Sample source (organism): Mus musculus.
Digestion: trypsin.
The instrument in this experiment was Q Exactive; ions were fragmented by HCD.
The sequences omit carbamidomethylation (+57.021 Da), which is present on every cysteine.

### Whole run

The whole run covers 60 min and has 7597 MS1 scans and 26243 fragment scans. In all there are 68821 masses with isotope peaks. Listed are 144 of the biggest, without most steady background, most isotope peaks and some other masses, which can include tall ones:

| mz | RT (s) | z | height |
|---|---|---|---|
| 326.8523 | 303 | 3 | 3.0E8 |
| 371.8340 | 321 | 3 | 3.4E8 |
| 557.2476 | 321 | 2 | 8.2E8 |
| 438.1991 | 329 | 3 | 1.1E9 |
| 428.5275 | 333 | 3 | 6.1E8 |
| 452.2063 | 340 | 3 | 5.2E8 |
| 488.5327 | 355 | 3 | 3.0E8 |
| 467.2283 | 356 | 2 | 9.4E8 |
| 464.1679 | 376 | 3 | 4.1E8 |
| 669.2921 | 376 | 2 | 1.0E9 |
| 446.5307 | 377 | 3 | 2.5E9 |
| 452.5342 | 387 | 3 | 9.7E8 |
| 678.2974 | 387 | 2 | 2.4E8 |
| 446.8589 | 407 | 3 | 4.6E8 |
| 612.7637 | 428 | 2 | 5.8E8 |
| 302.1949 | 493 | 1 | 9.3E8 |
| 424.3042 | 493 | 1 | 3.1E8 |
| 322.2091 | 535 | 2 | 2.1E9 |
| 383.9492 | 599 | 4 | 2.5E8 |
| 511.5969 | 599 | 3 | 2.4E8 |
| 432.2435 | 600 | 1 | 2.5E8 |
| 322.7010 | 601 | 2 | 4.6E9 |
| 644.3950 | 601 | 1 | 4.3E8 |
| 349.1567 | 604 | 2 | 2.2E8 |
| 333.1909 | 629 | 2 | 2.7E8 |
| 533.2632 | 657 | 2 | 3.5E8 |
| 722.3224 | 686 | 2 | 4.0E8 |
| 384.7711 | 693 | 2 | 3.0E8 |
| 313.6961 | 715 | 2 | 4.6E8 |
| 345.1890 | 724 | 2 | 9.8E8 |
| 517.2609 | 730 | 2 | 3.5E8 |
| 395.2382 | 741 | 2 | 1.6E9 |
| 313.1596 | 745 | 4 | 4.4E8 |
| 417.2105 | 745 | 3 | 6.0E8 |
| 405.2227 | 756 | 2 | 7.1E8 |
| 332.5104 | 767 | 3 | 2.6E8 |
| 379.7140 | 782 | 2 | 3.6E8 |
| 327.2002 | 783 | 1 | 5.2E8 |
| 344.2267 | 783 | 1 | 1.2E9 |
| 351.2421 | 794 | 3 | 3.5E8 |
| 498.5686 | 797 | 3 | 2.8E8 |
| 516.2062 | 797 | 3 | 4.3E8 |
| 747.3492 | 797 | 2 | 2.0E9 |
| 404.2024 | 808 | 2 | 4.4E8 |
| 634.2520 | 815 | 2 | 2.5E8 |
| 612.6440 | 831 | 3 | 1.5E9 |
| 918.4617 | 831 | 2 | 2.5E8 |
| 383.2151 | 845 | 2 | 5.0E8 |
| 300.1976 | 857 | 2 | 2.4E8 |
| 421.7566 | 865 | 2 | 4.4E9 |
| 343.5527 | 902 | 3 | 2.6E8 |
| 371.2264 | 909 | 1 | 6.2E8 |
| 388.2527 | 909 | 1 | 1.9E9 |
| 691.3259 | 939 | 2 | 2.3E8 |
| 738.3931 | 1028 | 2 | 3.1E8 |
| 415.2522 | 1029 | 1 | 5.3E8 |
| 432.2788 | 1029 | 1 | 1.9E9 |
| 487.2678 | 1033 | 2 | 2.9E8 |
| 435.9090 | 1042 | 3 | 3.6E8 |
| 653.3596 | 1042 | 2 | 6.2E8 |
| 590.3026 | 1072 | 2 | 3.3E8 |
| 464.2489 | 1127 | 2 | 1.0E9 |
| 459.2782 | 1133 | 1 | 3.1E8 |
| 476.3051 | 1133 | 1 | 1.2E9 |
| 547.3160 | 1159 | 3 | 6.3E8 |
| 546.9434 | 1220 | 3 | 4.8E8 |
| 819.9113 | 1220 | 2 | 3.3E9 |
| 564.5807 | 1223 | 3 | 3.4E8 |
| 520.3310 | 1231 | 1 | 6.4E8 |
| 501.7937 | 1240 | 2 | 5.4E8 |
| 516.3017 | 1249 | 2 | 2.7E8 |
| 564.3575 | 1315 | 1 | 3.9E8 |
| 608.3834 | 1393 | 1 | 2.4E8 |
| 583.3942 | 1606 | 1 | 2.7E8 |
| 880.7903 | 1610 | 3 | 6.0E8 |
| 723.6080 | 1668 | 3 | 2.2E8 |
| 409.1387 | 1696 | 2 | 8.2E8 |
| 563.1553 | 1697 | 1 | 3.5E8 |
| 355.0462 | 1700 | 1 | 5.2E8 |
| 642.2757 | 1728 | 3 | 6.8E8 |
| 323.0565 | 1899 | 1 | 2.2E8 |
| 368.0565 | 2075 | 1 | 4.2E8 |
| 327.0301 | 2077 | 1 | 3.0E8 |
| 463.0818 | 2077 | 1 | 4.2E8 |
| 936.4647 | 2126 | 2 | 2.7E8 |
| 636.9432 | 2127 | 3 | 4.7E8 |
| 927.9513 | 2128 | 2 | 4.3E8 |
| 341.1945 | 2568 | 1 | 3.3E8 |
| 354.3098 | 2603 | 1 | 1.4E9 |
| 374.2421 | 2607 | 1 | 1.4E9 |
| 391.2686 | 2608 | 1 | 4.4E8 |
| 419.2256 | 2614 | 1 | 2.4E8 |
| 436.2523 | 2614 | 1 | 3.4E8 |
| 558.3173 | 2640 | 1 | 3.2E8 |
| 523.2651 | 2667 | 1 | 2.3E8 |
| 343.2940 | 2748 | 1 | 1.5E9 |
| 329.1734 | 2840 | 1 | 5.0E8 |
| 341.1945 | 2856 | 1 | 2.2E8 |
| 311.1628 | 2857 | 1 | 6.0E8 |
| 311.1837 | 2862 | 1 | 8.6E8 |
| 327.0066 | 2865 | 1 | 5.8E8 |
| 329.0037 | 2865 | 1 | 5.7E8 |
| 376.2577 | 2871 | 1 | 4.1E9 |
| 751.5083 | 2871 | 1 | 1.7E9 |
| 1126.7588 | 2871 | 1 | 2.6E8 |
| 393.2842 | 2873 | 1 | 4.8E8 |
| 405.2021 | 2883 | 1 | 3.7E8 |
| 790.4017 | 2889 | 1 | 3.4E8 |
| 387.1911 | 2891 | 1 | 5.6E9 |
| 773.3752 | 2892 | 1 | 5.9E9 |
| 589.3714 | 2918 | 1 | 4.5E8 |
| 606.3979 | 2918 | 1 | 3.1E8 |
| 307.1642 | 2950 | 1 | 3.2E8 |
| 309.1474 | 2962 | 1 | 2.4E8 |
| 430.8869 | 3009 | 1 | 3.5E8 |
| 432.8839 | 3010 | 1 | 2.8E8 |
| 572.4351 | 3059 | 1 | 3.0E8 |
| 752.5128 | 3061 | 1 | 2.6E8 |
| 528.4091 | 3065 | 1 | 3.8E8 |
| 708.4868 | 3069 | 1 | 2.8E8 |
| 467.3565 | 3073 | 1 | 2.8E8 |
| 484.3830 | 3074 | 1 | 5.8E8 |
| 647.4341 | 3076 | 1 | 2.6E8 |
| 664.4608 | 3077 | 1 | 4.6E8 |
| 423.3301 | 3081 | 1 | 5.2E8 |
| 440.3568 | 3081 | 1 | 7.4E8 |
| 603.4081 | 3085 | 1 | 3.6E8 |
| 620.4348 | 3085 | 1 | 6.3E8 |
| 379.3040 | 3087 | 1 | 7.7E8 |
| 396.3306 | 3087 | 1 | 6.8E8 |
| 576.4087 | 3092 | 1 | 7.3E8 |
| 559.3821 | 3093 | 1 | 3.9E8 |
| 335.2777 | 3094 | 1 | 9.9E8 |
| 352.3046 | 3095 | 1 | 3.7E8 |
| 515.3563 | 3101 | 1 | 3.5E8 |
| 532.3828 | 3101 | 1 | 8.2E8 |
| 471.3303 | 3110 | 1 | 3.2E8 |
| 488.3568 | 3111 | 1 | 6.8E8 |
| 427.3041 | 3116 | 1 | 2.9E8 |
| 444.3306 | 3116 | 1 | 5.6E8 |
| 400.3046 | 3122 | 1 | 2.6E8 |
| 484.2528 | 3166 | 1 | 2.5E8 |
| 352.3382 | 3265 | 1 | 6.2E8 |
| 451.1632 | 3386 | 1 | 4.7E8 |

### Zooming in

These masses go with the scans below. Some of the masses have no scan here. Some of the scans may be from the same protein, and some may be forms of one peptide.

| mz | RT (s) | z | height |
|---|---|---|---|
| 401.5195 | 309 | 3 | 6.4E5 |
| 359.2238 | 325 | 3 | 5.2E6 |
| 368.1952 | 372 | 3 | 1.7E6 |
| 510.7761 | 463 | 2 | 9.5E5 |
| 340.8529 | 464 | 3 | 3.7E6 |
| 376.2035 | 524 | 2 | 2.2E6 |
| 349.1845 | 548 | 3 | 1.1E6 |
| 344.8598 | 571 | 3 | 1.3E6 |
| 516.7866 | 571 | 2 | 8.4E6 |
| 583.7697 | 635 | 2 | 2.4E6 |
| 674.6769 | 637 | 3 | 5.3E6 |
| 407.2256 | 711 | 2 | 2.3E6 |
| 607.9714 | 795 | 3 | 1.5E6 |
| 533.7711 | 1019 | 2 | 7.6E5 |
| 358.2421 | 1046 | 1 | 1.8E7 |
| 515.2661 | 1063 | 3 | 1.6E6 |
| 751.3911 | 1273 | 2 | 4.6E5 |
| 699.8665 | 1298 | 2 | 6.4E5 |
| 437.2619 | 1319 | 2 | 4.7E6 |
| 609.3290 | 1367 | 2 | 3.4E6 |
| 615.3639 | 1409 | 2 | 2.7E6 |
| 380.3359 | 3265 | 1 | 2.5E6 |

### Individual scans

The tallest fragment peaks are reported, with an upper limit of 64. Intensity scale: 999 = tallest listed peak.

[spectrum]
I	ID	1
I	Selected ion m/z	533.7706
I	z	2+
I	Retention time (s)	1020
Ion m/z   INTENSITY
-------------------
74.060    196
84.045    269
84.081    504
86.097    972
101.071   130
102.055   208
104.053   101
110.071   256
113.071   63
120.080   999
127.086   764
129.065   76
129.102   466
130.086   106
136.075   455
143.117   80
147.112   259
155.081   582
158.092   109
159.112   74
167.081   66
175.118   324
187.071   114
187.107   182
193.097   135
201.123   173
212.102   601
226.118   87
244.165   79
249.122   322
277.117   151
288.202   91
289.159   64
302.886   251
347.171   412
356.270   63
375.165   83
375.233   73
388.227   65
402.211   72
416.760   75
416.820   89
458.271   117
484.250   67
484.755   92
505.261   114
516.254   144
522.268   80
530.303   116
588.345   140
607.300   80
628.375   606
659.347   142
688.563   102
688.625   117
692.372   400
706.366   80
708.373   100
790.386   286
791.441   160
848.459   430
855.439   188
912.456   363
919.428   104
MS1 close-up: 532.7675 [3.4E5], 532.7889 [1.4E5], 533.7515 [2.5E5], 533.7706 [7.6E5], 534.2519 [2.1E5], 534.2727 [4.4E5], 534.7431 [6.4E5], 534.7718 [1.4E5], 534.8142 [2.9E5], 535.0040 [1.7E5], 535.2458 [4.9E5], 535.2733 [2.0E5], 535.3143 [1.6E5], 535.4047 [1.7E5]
Peak annotations: y1 175.118 | y2 288.202 | y3 375.233 | y4 522.268 | y6 692.372 | y7 855.439 | y8 912.456 | y9^2+ 505.261 | b2 155.081 | b3 212.102 | b4 375.165 | y1-NH3 158.092 | y4-CH4SO 458.271 | y6-CH4SO 628.375 | y7-CH4SO 791.441 | y8-CH4SO 848.459 | a2 127.086 | a4 347.171 | imm. L/I 86.097 | imm. M 104.053 | imm. Y 136.075
Assignment: GPGYGIM(ox)SIR
ID confidence: 99%
Other possibilities: none
Apparently also in the isolation window: FEMEQNLR (2+), giving b2 277.117 | y4 530.303 | y5 659.347 | y6 790.386 | y7 919.428

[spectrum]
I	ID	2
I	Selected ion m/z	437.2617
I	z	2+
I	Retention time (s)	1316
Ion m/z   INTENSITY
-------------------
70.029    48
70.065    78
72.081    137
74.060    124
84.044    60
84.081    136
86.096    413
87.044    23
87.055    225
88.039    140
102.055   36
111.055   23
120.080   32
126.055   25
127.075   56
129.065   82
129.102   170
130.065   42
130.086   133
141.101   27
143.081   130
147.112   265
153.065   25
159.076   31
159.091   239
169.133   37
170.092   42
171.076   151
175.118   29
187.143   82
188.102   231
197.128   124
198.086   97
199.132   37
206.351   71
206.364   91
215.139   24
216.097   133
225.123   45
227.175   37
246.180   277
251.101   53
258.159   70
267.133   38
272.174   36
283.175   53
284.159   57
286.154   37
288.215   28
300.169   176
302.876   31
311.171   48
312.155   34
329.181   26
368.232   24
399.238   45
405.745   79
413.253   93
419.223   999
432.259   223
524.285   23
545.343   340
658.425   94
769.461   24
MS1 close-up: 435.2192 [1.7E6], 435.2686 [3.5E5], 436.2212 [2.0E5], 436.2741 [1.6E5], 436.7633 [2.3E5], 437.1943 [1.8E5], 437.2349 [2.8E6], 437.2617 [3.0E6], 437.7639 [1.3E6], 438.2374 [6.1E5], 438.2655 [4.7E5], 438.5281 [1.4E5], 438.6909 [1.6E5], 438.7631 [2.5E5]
Peak annotations: y1 147.112 | y2 246.180 | y3 432.259 | y4 545.343 | y5 658.425 | b2 216.097 | b3 329.181 | y1-H2O 129.102 | y1-NH3 130.086 | b2-H2O 198.086 | b3-H2O 311.171 | b3-NH3 312.155 | a1 87.055 | a2 188.102 | int(TI-CO) 187.143 | int(TI-H2O) 197.128 | int(TI) 215.139 | int(IL) 227.175 | int(WV-CO) 258.159 | int(LW-CO) 272.174 | int(WV) 286.154 | int(LW) 300.169 | int(LWV) 399.238 | int(ILW) 413.253 | imm. V 72.081 | imm. T 74.060 | imm. K-NH3 84.081 | imm. L/I 86.096 | imm. W 159.091
Assignment: NTILWVK
ID confidence: 85%
Other possibilities: other (confidence 15%)

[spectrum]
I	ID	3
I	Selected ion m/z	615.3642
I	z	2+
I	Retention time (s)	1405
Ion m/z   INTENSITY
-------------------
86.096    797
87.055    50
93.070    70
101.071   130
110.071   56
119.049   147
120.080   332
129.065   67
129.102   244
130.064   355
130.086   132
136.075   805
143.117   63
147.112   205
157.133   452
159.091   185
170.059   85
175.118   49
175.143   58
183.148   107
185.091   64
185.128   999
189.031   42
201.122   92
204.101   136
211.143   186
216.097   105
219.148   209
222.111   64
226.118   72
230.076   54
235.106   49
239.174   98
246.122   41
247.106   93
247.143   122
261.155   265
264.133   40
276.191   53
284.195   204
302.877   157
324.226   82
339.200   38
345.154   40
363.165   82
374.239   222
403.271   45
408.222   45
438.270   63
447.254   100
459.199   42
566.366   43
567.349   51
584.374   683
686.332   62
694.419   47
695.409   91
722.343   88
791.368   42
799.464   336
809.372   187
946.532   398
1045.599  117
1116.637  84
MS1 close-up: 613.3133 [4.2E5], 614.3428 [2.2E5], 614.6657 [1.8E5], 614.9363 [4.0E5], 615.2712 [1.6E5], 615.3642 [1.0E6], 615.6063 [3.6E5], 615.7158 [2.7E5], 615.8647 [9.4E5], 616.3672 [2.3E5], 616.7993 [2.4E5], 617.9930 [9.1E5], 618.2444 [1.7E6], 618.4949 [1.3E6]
Peak annotations: y1 147.112 | y2 261.155 | y3 374.239 | y5 584.374 | y7 799.464 | y8 946.532 | y9 1045.599 | y10 1116.637 | b2 185.128 | b3 284.195 | y1-H2O 129.102 | y1-NH3 130.086 | y5-NH3 567.349 | y6-NH3 695.409 | a2 157.133 | int(PI-CO) 183.148 | int(PI) 211.143 | int(SQ) 216.097 | int(VF-CO) 219.148 | int(QP) 226.118 | int(FS) 235.106 | int(VF) 247.143 | int(PII) 324.226 | int(QPI) 339.200 | int(FSQ-H2O) 345.154 | int(FSQ) 363.165 | int(PIIN) 438.270 | imm. L/I 86.096 | imm. N 87.055 | imm. Q 101.071 | imm. F 120.080
Assignment: LAVFSQPIINK
ID confidence: 99%
Other possibilities: none

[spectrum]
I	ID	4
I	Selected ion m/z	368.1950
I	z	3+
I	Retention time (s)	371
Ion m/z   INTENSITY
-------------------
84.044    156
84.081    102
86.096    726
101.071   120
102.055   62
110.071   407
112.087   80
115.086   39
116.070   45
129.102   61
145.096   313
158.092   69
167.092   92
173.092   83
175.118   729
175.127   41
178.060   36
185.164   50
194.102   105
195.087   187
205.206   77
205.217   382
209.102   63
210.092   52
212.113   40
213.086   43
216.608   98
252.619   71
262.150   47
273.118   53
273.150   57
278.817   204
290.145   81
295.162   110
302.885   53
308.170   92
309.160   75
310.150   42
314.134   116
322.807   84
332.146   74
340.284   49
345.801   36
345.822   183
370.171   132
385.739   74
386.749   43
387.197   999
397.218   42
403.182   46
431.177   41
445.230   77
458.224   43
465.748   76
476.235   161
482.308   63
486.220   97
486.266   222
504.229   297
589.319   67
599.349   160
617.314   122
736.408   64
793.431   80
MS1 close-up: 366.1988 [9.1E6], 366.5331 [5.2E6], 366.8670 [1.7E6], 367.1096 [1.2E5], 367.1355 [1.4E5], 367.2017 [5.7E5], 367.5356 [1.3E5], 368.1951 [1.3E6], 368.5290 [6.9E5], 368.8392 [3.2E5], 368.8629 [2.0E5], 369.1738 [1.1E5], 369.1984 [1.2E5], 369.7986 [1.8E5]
Peak annotations: y1 175.118 | y2 290.145 | y3 387.197 | y3^2+ 194.102 | y4 486.266 | y5 599.349 | y6 736.408 | y7 793.431 | y7^2+ 397.218 | y8^2+ 465.748 | b2 173.092 | b3 310.150 | b5 504.229 | b5^2+ 252.619 | b6 617.314 | b6^2+ 309.160 | y1-NH3 158.092 | y2-NH3 273.118 | y3-NH3 370.171 | b5-H2O 486.220 | a2 145.096 | a5 476.235 | a6 589.319 | int(HG-CO) 167.092 | int(HG) 195.087 | int(AH) 209.102 | int(PD) 213.086 | int(GHL) 308.170 | int(HGH) 332.146 | int(AHGH) 403.182 | int(HGHL) 445.230 | imm. L/I 86.096 | imm. H 110.071 | imm. R-NH3 112.087
Assignment: TAHGHLVPDR
ID confidence: 99%
Other possibilities: none

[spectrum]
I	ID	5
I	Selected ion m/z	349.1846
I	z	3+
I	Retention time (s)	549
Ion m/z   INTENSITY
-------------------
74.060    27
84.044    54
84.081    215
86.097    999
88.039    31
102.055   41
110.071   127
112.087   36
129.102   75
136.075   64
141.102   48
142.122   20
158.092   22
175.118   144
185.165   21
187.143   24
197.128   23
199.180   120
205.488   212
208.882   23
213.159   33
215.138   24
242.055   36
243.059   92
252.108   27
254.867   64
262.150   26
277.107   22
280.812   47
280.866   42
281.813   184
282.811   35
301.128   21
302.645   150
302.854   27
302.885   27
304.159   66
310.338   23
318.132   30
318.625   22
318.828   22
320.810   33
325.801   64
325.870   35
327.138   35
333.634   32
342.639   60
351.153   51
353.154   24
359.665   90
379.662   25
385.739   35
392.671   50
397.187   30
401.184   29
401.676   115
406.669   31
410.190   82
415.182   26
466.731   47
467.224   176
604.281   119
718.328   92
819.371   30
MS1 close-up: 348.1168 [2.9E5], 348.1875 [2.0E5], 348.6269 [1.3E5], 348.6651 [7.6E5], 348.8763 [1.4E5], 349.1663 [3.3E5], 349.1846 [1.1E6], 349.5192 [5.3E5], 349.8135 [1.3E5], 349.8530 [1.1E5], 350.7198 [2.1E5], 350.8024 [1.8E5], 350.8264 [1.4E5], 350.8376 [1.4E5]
Peak annotations: y1 175.118 | y2 304.159 | y3 467.224 | y4 604.281 | y4^2+ 302.645 | y5 718.328 | y5^2+ 359.665 | y6 819.371 | y6^2+ 410.190 | y7^2+ 466.731 | y1-NH3 158.092 | y5-NH3^2+ 351.153 | y6-H2O^2+ 401.184 | y6-NH3^2+ 401.676 | a2 199.180 | int(LT-CO) 187.143 | int(LT-H2O) 197.128 | int(LT) 215.138 | int(NH) 252.108 | int(HY) 301.128 | int(TNH) 353.154 | imm. T 74.060 | imm. E-H2O 84.044 | imm. L/I 86.097 | imm. E 102.055 | imm. H 110.071 | imm. R-NH3 112.087 | imm. Y 136.075
Assignment: LLTNHYER
ID confidence: 99%
Other possibilities: none

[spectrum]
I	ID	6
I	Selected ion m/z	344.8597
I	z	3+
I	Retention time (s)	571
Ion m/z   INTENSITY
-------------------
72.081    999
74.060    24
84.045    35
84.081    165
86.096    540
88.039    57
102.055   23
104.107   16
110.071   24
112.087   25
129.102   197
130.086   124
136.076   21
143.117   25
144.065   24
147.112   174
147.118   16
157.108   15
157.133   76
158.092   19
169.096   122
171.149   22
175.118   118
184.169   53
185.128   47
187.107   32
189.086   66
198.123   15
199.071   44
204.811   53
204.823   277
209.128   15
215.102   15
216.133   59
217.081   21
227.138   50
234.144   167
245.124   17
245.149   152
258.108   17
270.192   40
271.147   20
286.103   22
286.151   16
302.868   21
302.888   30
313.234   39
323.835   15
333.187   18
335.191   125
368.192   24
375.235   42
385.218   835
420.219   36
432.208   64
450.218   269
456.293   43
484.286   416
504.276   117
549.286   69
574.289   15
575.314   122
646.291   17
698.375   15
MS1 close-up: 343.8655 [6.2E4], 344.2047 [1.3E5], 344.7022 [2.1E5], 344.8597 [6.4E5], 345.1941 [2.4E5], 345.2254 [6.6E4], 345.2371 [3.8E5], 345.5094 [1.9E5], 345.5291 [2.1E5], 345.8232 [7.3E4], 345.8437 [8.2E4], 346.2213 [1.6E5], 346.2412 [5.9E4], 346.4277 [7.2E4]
Peak annotations: y1 147.112 | y1^2+ 74.060 | y2 234.144 | y3 335.191 | y4 450.218 | y5 549.286 | b2 270.192 | b3 385.218 | b4 484.286 | b6 698.375 | y1-H2O 129.102 | y1-NH3 130.086 | y2-H2O 216.133 | y4-H2O 432.208 | b3-NH3 368.192 | a4 456.293 | int(DV-CO) 187.107 | int(TS) 189.086 | int(DT-H2O) 199.071 | int(DV) 215.102 | int(DT) 217.081 | imm. V 72.081 | imm. K-NH3 84.081 | imm. L/I 86.096 | imm. D 88.039 | imm. R-NH3 112.087
Assignment: RLDVVDTSK
ID confidence: 99%
Other possibilities: none

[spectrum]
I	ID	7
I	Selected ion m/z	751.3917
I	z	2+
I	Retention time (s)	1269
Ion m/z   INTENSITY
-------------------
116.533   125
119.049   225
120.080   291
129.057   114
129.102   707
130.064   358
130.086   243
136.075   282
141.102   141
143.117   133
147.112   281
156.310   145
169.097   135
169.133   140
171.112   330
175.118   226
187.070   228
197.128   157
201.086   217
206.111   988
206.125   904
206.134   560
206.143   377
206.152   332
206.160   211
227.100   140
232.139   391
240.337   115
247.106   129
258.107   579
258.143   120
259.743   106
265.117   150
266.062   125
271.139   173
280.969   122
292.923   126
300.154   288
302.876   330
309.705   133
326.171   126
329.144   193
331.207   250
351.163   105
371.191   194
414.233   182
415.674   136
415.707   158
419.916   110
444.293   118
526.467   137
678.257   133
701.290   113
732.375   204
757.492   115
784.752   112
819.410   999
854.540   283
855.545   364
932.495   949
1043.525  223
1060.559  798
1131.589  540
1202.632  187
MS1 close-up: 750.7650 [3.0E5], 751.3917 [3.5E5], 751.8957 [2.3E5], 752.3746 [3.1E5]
Peak annotations: y1 175.118 | y2 232.139 | y3 331.207 | y4 444.293 | y6 732.375 | y7 819.410 | y8 932.495 | y9 1060.559 | y10 1131.589 | y11 1202.632 | b2 171.112 | b3 300.154 | b4 371.191 | y9-NH3 1043.525 | a2 143.117 | int(GEA) 258.107 | int(AAQ) 271.139 | int(GEAA) 329.144
Assignment: LGEAAQLSCQIVGR
ID confidence: 99%
Other possibilities: none

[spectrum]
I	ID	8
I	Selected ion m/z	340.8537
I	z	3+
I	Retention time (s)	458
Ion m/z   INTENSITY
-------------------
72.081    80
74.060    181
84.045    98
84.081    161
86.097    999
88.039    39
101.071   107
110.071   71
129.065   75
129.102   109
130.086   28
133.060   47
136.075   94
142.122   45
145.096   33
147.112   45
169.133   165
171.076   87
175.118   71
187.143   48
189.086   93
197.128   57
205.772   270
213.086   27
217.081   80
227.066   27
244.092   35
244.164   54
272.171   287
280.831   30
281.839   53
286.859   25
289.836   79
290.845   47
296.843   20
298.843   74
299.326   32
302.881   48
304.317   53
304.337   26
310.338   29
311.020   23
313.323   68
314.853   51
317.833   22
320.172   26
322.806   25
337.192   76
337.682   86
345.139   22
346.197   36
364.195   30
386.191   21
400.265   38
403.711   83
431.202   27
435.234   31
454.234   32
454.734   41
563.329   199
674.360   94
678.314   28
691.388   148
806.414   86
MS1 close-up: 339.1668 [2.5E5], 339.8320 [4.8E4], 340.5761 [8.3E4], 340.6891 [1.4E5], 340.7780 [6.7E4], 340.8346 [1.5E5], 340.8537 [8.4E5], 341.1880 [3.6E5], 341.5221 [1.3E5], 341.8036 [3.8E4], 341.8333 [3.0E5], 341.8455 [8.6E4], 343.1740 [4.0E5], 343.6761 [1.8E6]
Peak annotations: y1 147.112 | y1^2+ 74.060 | y2 244.164 | y3 400.265 | y4 563.329 | y5 691.388 | y5^2+ 346.197 | y6 806.414 | y6^2+ 403.711 | y7^2+ 454.234 | y1-H2O 129.102 | y1-NH3 130.086 | y5-NH3 674.360 | y5-NH3^2+ 337.682 | b2-H2O 197.128 | a2 187.143 | int(TD-CO) 189.086 | int(TD) 217.081 | int(DQ) 244.092 | int(YR) 320.172 | int(TDQ) 345.139 | imm. Q-NH3 84.045 | imm. K-NH3 84.081 | imm. L/I 86.097 | imm. D 88.039 | imm. Q 101.071 | imm. Y 136.075
Assignment: ITDQYRPK
ID confidence: 99%
Other possibilities: none

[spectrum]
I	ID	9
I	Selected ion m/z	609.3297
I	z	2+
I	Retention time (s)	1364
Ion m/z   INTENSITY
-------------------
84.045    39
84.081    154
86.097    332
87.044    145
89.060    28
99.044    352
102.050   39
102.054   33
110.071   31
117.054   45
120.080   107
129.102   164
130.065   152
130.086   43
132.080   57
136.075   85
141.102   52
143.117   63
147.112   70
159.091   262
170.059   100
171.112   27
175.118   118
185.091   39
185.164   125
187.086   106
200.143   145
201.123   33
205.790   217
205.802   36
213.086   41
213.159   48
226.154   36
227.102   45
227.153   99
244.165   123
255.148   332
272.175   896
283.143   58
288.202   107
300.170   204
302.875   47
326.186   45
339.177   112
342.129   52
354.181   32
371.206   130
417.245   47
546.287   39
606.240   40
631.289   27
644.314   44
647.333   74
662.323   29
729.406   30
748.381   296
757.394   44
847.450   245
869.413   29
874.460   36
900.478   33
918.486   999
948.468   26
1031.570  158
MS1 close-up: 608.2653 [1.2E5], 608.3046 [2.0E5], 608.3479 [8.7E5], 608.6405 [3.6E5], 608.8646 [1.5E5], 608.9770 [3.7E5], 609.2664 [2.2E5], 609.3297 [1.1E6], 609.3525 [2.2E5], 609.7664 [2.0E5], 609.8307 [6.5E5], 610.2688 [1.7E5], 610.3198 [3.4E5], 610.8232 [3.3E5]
Peak annotations: y1 175.118 | y2 288.202 | y3 417.245 | y4 546.287 | y5 647.333 | y6 748.381 | y7 847.450 | y8 918.486 | y9 1031.570 | b2 300.170 | b3 371.206 | y8-H2O 900.478 | a2 272.175 | int(AV-CO) 143.117 | int(AV) 171.112 | int(VT) 201.123 | imm. E-H2O 84.045 | imm. L/I 86.097 | imm. E 102.054 | imm. W 159.091
Assignment: WIAVTTEEIR
ID confidence: 99%
Other possibilities: none

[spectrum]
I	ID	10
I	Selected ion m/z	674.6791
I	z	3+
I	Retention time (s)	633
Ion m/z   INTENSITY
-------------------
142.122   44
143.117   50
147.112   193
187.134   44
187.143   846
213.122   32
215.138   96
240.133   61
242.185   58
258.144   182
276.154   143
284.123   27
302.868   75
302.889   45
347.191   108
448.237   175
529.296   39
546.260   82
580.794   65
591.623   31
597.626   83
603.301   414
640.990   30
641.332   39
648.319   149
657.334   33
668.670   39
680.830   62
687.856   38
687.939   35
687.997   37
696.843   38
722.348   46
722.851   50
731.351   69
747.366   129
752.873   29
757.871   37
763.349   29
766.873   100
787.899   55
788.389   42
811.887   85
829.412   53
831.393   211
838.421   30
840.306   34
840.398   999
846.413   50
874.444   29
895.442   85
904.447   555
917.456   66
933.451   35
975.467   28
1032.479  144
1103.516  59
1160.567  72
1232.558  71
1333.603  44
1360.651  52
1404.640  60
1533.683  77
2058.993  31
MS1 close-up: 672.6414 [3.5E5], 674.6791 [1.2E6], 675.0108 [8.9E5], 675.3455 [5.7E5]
Peak annotations: y1 147.112 | y2 276.154 | y3 347.191 | y4 448.237 | y6 648.319 | y7 763.349 | y9 933.451 | y14^2+ 747.366 | y15^2+ 840.398 | y16^2+ 904.447 | y16^3+ 603.301 | b2 215.138 | b12^2+ 687.856 | b14^2+ 787.899 | b15^2+ 838.421 | y2-H2O 258.144 | y15-H2O^2+ 831.393 | y16-H2O^2+ 895.442 | b5-NH3 641.332 | b15-H2O^2+ 829.412 | a2 187.143 | p-H2O^3+ 668.670 | int(LK) 242.185
Assignment: TLKWETTTKAVDAETAEK
ID confidence: 75%
Other possibilities: other (confidence 25%)

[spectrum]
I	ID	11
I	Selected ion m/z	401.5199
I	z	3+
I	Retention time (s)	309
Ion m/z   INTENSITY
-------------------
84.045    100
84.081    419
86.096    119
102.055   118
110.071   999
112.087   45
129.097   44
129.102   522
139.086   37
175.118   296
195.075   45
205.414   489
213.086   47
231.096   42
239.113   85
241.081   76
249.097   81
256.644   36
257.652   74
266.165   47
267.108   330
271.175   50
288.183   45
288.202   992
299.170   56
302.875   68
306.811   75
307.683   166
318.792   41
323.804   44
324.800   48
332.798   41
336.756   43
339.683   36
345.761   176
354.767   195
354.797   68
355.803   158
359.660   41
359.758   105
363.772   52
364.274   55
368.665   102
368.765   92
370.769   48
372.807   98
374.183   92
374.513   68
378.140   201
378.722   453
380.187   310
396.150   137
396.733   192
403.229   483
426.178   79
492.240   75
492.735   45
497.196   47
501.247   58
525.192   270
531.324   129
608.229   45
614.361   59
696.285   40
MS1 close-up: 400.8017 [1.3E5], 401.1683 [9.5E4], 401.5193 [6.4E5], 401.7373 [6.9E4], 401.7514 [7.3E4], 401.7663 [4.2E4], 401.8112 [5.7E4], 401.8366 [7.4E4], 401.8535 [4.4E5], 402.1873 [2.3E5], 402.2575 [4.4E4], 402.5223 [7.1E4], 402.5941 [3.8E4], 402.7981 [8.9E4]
Peak annotations: y1 175.118 | y2 288.202 | y3 403.229 | y4 531.324 | y4^2+ 266.165 | y5^2+ 339.683 | b2 267.108 | b3 396.150 | b4 525.192 | y2-NH3 271.175 | y4-NH3^2+ 257.652 | y5-CH4SO 614.361 | y5-CH4SO^2+ 307.683 | b2-H2O 249.097 | b3-H2O 378.140 | b5-CH4SO 608.229 | a2 239.113 | a4 497.196 | p-CH4SO^3+ 380.187 | imm. E-H2O 84.045 | imm. K-NH3 84.081 | imm. L/I 86.096 | imm. E 102.055 | imm. H 110.071 | imm. R-NH3 112.087
Assignment: HEEEM(ox)KDLR
ID confidence: 99%
Other possibilities: none

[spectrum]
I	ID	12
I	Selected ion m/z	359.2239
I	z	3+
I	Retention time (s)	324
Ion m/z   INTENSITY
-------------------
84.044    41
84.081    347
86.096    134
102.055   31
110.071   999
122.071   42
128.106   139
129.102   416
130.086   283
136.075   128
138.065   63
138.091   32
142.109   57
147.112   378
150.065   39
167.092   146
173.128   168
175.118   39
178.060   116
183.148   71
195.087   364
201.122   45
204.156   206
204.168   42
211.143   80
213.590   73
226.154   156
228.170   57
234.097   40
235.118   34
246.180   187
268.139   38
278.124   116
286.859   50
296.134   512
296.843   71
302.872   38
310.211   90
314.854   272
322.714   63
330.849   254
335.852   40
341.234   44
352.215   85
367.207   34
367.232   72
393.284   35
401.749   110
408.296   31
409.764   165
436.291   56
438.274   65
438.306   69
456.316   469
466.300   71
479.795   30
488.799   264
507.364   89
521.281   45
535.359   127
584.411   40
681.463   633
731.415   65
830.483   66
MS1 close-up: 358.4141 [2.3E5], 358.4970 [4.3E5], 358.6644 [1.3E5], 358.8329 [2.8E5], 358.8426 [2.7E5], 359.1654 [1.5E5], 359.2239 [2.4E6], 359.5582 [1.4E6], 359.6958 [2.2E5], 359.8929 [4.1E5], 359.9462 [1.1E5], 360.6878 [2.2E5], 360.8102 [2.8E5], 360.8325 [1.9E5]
Peak annotations: y1 147.112 | y2 246.180 | y4 456.316 | y5 584.411 | y6 681.463 | y6^2+ 341.234 | y7^2+ 409.764 | y8^2+ 438.274 | y9^2+ 488.799 | b2 201.122 | b8 830.483 | y1-H2O 129.102 | y1-NH3 130.086 | y2-H2O 228.170 | y4-H2O 438.306 | y9-H2O^2+ 479.795 | a2 173.128 | int(GH-CO) 167.092 | int(PI-CO) 183.148 | int(GH) 195.087 | int(PI) 211.143 | int(PK) 226.154 | int(HP) 235.118 | int(TGH-H2O) 278.124 | int(TGH) 296.134 | int(PIV) 310.211 | int(PKPI) 436.291 | int(PKPIV) 535.359 | imm. K-NH3 84.081 | imm. L/I 86.096 | imm. H 110.071
Assignment: VTGHPKPIVK
ID confidence: 99%
Other possibilities: none

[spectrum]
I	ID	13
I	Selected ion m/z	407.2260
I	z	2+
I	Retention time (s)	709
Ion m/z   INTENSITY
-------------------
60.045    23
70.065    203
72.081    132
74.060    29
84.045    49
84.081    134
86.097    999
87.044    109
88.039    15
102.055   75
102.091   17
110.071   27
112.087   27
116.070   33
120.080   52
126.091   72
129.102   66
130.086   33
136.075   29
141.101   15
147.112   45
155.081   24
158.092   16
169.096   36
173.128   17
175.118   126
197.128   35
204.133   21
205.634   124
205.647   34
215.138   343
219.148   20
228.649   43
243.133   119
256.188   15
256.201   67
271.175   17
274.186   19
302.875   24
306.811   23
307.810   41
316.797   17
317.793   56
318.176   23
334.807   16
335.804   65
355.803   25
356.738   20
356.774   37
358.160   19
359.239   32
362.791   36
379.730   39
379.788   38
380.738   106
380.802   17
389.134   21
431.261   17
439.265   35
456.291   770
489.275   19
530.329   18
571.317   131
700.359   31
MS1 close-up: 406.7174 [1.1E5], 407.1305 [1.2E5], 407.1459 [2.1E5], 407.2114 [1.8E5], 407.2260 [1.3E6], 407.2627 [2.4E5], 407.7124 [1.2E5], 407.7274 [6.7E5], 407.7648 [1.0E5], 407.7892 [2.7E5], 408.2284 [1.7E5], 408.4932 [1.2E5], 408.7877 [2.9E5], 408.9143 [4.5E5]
Peak annotations: y1 175.118 | y3 359.239 | y4 456.291 | y4^2+ 228.649 | y5 571.317 | y6 700.359 | b2 243.133 | b3 358.160 | y1-NH3 158.092 | y2-NH3 271.175 | y4-NH3 439.265 | a2 215.138 | int(PA-CO) 141.101 | int(PA) 169.096 | imm. P 70.065 | imm. E-H2O 84.045 | imm. L/I 86.097 | imm. D 88.039 | imm. E 102.055 | imm. R-NH3 112.087
Assignment: LEDPAIR
ID confidence: 98%
Other possibilities: none

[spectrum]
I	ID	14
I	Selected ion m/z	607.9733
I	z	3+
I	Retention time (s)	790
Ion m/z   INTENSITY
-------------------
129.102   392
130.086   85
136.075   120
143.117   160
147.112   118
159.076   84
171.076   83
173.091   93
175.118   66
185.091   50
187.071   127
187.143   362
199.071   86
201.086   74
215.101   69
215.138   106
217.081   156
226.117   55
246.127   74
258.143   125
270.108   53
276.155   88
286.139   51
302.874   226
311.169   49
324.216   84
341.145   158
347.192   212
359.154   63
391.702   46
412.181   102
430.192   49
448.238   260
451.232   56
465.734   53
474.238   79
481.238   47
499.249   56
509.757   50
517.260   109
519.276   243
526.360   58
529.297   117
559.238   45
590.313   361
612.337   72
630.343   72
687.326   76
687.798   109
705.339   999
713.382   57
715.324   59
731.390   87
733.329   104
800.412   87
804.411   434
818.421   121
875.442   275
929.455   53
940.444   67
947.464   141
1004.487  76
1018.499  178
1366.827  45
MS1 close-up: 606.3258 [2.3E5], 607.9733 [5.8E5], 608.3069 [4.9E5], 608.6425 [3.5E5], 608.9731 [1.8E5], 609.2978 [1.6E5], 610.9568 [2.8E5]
Peak annotations: y1 147.112 | y2 276.155 | y3 347.192 | y4 448.238 | y5 519.276 | y6 590.313 | y7 705.339 | y8 804.411 | y9 875.442 | y10 1004.487 | b2 215.138 | b5 529.297 | b6 630.343 | b7 731.390 | b8 818.421 | b9 947.464 | b9^2+ 474.238 | b10 1018.499 | b10^2+ 509.757 | y1-H2O 129.102 | y1-NH3 130.086 | y2-H2O 258.143 | y7-H2O 687.326 | b6-H2O 612.337 | b7-H2O 713.382 | b8-H2O 800.412 | b9-H2O 929.455 | a2 187.143 | int(GE-CO) 159.076 | int(AT) 173.091 | int(GE) 187.071 | int(SE-H2O) 199.071 | int(EA) 201.086 | int(VD) 215.101 | int(SE) 217.081 | int(AVD) 286.139 | int(DAAT) 359.154
Assignment: TLKGETTSEAVDAATAEK
ID confidence: 75%
Other possibilities: other (confidence 25%)

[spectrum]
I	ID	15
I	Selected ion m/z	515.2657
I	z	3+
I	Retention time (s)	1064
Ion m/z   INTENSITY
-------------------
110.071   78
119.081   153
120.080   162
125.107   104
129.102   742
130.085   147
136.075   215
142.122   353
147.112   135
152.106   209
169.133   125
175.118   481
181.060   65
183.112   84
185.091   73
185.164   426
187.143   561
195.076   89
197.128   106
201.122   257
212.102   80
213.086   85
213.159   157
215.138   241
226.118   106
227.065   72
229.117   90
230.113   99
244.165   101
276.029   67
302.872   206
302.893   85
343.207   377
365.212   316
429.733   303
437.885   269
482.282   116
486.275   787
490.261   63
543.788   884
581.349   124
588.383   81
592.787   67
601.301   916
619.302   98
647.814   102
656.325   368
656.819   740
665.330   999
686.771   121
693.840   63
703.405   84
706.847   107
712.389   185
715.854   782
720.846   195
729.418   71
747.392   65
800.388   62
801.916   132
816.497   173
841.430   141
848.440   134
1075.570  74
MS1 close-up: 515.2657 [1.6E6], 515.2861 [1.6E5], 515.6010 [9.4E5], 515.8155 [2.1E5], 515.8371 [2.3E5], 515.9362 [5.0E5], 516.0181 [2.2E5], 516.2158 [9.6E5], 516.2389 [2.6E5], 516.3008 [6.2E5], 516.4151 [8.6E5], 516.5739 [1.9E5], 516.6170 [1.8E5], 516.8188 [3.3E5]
Peak annotations: y1 175.118 | y3 343.207 | y6 729.418 | y6^2+ 365.212 | y7^2+ 429.733 | y8^2+ 486.275 | y9^2+ 543.788 | y11^2+ 665.330 | y12^2+ 715.854 | b2 215.138 | b10^2+ 601.301 | y4-NH3 482.282 | y5-NH3 581.349 | y6-NH3 712.389 | y7-NH3 841.430 | y11-H2O^2+ 656.325 | y11-NH3^2+ 656.819 | y12-H2O^2+ 706.847 | b2-H2O 197.128 | b10-NH3^2+ 592.787 | a2 187.143 | int(DL-CO) 201.122 | int(TQ-H2O) 212.102 | int(DL) 229.117 | int(TQ) 230.113
Assignment: LTQDDLEMVRPAR
ID confidence: 99%
Other possibilities: none

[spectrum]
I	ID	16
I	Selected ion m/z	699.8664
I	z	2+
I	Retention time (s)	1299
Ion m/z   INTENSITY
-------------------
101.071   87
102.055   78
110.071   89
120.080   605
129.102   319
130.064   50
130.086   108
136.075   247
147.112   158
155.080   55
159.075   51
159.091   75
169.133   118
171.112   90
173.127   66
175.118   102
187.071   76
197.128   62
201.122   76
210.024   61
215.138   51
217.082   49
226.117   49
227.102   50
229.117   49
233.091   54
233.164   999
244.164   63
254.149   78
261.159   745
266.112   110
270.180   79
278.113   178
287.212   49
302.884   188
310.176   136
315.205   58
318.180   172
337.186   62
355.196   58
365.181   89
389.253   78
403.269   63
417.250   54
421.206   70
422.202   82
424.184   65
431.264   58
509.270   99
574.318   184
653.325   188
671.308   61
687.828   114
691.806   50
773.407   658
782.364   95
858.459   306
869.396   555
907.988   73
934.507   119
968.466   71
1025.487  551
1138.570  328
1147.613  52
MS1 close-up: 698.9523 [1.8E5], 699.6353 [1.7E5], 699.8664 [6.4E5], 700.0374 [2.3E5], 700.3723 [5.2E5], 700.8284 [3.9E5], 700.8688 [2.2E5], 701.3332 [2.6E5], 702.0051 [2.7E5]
Peak annotations: y1 147.112 | y2 310.176 | y4 509.270 | y6 653.325 | y7 782.364 | y8 869.396 | y9 968.466 | y10 1025.487 | y11 1138.570 | b2 261.159 | b4 431.264 | y1-H2O 129.102 | y1-NH3 130.086 | y3-NH3 421.206 | a2 233.164 | a4 403.269 | int(SA) 159.075 | int(LG) 171.112 | int(EG) 187.071 | int(SE) 217.082 | int(LGV) 270.180 | int(FLG) 318.180 | int(FLGV) 417.250 | imm. Q 101.071 | imm. E 102.055 | imm. F 120.080 | imm. Y 136.075
Assignment: IFLGVSEGSAQYK
ID confidence: 99%
Other possibilities: none

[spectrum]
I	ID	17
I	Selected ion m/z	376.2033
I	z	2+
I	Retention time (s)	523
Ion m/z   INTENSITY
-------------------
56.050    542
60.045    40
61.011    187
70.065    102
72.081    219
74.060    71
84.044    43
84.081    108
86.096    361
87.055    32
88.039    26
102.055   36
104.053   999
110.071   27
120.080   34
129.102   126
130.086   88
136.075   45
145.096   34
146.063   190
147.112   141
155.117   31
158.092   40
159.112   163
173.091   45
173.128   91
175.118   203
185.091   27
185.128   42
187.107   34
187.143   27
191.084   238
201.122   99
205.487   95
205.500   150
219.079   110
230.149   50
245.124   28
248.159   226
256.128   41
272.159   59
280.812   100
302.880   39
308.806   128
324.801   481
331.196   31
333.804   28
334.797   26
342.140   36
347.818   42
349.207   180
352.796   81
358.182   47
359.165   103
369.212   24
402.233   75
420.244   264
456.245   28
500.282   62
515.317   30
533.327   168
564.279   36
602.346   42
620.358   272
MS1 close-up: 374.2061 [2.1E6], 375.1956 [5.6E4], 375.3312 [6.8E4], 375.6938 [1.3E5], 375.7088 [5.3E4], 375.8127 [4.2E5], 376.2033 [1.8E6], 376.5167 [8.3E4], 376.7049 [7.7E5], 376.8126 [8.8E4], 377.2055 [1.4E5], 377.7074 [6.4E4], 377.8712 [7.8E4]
Peak annotations: y1 147.112 | y2 248.159 | y3 349.207 | y4 420.244 | y5 533.327 | y6 620.358 | b2 219.079 | y1-H2O 129.102 | y1-NH3 130.086 | y2-H2O 230.149 | y3-H2O 331.196 | y4-H2O 402.233 | y5-H2O 515.317 | y6-H2O 602.346 | a2 191.084 | int(AT-CO) 145.096 | int(AT) 173.091 | int(SI-CO) 173.128 | int(IA) 185.128 | int(SI) 201.122 | int(SIA) 272.159 | imm. S 60.045 | imm. T 74.060 | imm. K-NH3 84.081 | imm. L/I 86.096 | imm. M 104.053
Assignment: MSIATTK
ID confidence: 99%
Other possibilities: none

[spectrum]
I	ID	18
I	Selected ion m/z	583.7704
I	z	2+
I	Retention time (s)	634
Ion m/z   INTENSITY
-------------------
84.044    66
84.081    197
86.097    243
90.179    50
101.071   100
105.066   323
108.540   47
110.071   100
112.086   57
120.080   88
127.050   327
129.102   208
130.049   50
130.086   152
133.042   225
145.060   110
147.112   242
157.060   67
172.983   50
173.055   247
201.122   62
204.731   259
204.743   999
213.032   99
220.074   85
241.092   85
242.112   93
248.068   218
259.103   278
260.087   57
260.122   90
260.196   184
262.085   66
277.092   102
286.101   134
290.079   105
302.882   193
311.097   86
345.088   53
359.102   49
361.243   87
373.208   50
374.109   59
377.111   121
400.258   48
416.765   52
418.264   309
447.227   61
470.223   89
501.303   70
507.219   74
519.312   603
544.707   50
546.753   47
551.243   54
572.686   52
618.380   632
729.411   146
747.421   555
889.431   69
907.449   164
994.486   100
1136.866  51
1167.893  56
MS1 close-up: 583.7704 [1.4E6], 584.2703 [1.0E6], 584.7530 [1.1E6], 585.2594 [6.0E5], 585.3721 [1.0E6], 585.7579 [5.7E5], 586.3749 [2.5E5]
Peak annotations: y1 147.112 | y2 260.196 | y3 361.243 | y4 418.264 | y5 519.312 | y6 618.380 | y7 747.421 | y8 907.449 | y9 994.486 | b2 173.055 | b3 260.087 | y1-H2O 129.102 | y1-NH3 130.086 | y4-H2O 400.258 | y5-H2O 501.303 | y7-H2O 729.411 | a2 145.060 | int(VT) 201.122 | int(SC-CO) 220.074 | int(TGT-H2O) 242.112 | int(SC) 248.068 | int(TGT) 260.122 | int(CE-CO) 262.085 | int(CE) 290.079 | int(SCE-H2O) 359.102 | int(TGTI) 373.208 | int(SCE) 377.111 | imm. E-H2O 84.044 | imm. K-NH3 84.081 | imm. L/I 86.097 | imm. C(cam) 133.042
Assignment: GDSCEVTGTIK
ID confidence: 99%
Other possibilities: none

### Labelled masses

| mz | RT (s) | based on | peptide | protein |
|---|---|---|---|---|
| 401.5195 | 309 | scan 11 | HEEEM(ox)KDLR | KRT10 of Homo sapiens (or a close relative), a contaminant |
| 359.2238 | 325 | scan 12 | VTGHPKPIVK | Ttn |
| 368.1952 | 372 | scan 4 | TAHGHLVPDR | Ryr2 |
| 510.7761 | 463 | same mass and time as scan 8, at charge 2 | ITDQYRPK | Ttn |
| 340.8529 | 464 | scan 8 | ITDQYRPK | Ttn |
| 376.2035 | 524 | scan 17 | MSIATTK | Ttn |
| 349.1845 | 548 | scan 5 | LLTNHYER | Ryr2 (or a close relative) |
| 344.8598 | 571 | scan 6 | RLDVVDTSK | Ttn |
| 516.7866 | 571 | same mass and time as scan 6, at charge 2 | RLDVVDTSK | Ttn |
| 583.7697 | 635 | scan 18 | GDSCEVTGTIK | Ttn |
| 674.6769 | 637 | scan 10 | TLKWETTTKAVDAETAEK (uncertain) | - |
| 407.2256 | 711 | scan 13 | LEDPAIR | Ryr2 |
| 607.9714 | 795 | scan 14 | TLKGETTSEAVDAATAEK (uncertain) | - |
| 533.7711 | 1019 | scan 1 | GPGYGIM(ox)SIR | a variant or close relative of Bckdha |
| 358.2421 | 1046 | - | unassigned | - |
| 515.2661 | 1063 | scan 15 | LTQDDLEMVRPAR | Ttn |
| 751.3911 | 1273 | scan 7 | LGEAAQLSCQIVGR | Ttn |
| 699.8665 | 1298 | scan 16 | IFLGVSEGSAQYK | Ryr2 |
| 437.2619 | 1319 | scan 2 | NTILWVK | Ttn |
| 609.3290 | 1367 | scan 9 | WIAVTTEEIR | Ttn |
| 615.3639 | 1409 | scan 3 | LAVFSQPIINK | Ryr2 |
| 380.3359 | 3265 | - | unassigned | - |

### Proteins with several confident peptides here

- Scans 2, 6, 7, 8, 9, 12, 15, 17 and 18: 9 peptides of Titin (Ttn, A2ASS6). These scans cover residues 30126-30136, 30340-30348, 30483-30489, 30672-30678, 32335-32348, 32660-32669, 32740-32749, 33831-33838 and 33844-33856 of its 35213 residues.
- Scans 3, 4, 5, 13 and 16: 5 peptides of Ryanodine receptor 2 (Ryr2, E9Q401). These scans cover residues 659-671, 1349-1358, 2608-2615, 3298-3308 and 3518-3524 of its 4966 residues. 1 of the peptides could also come from a close relative.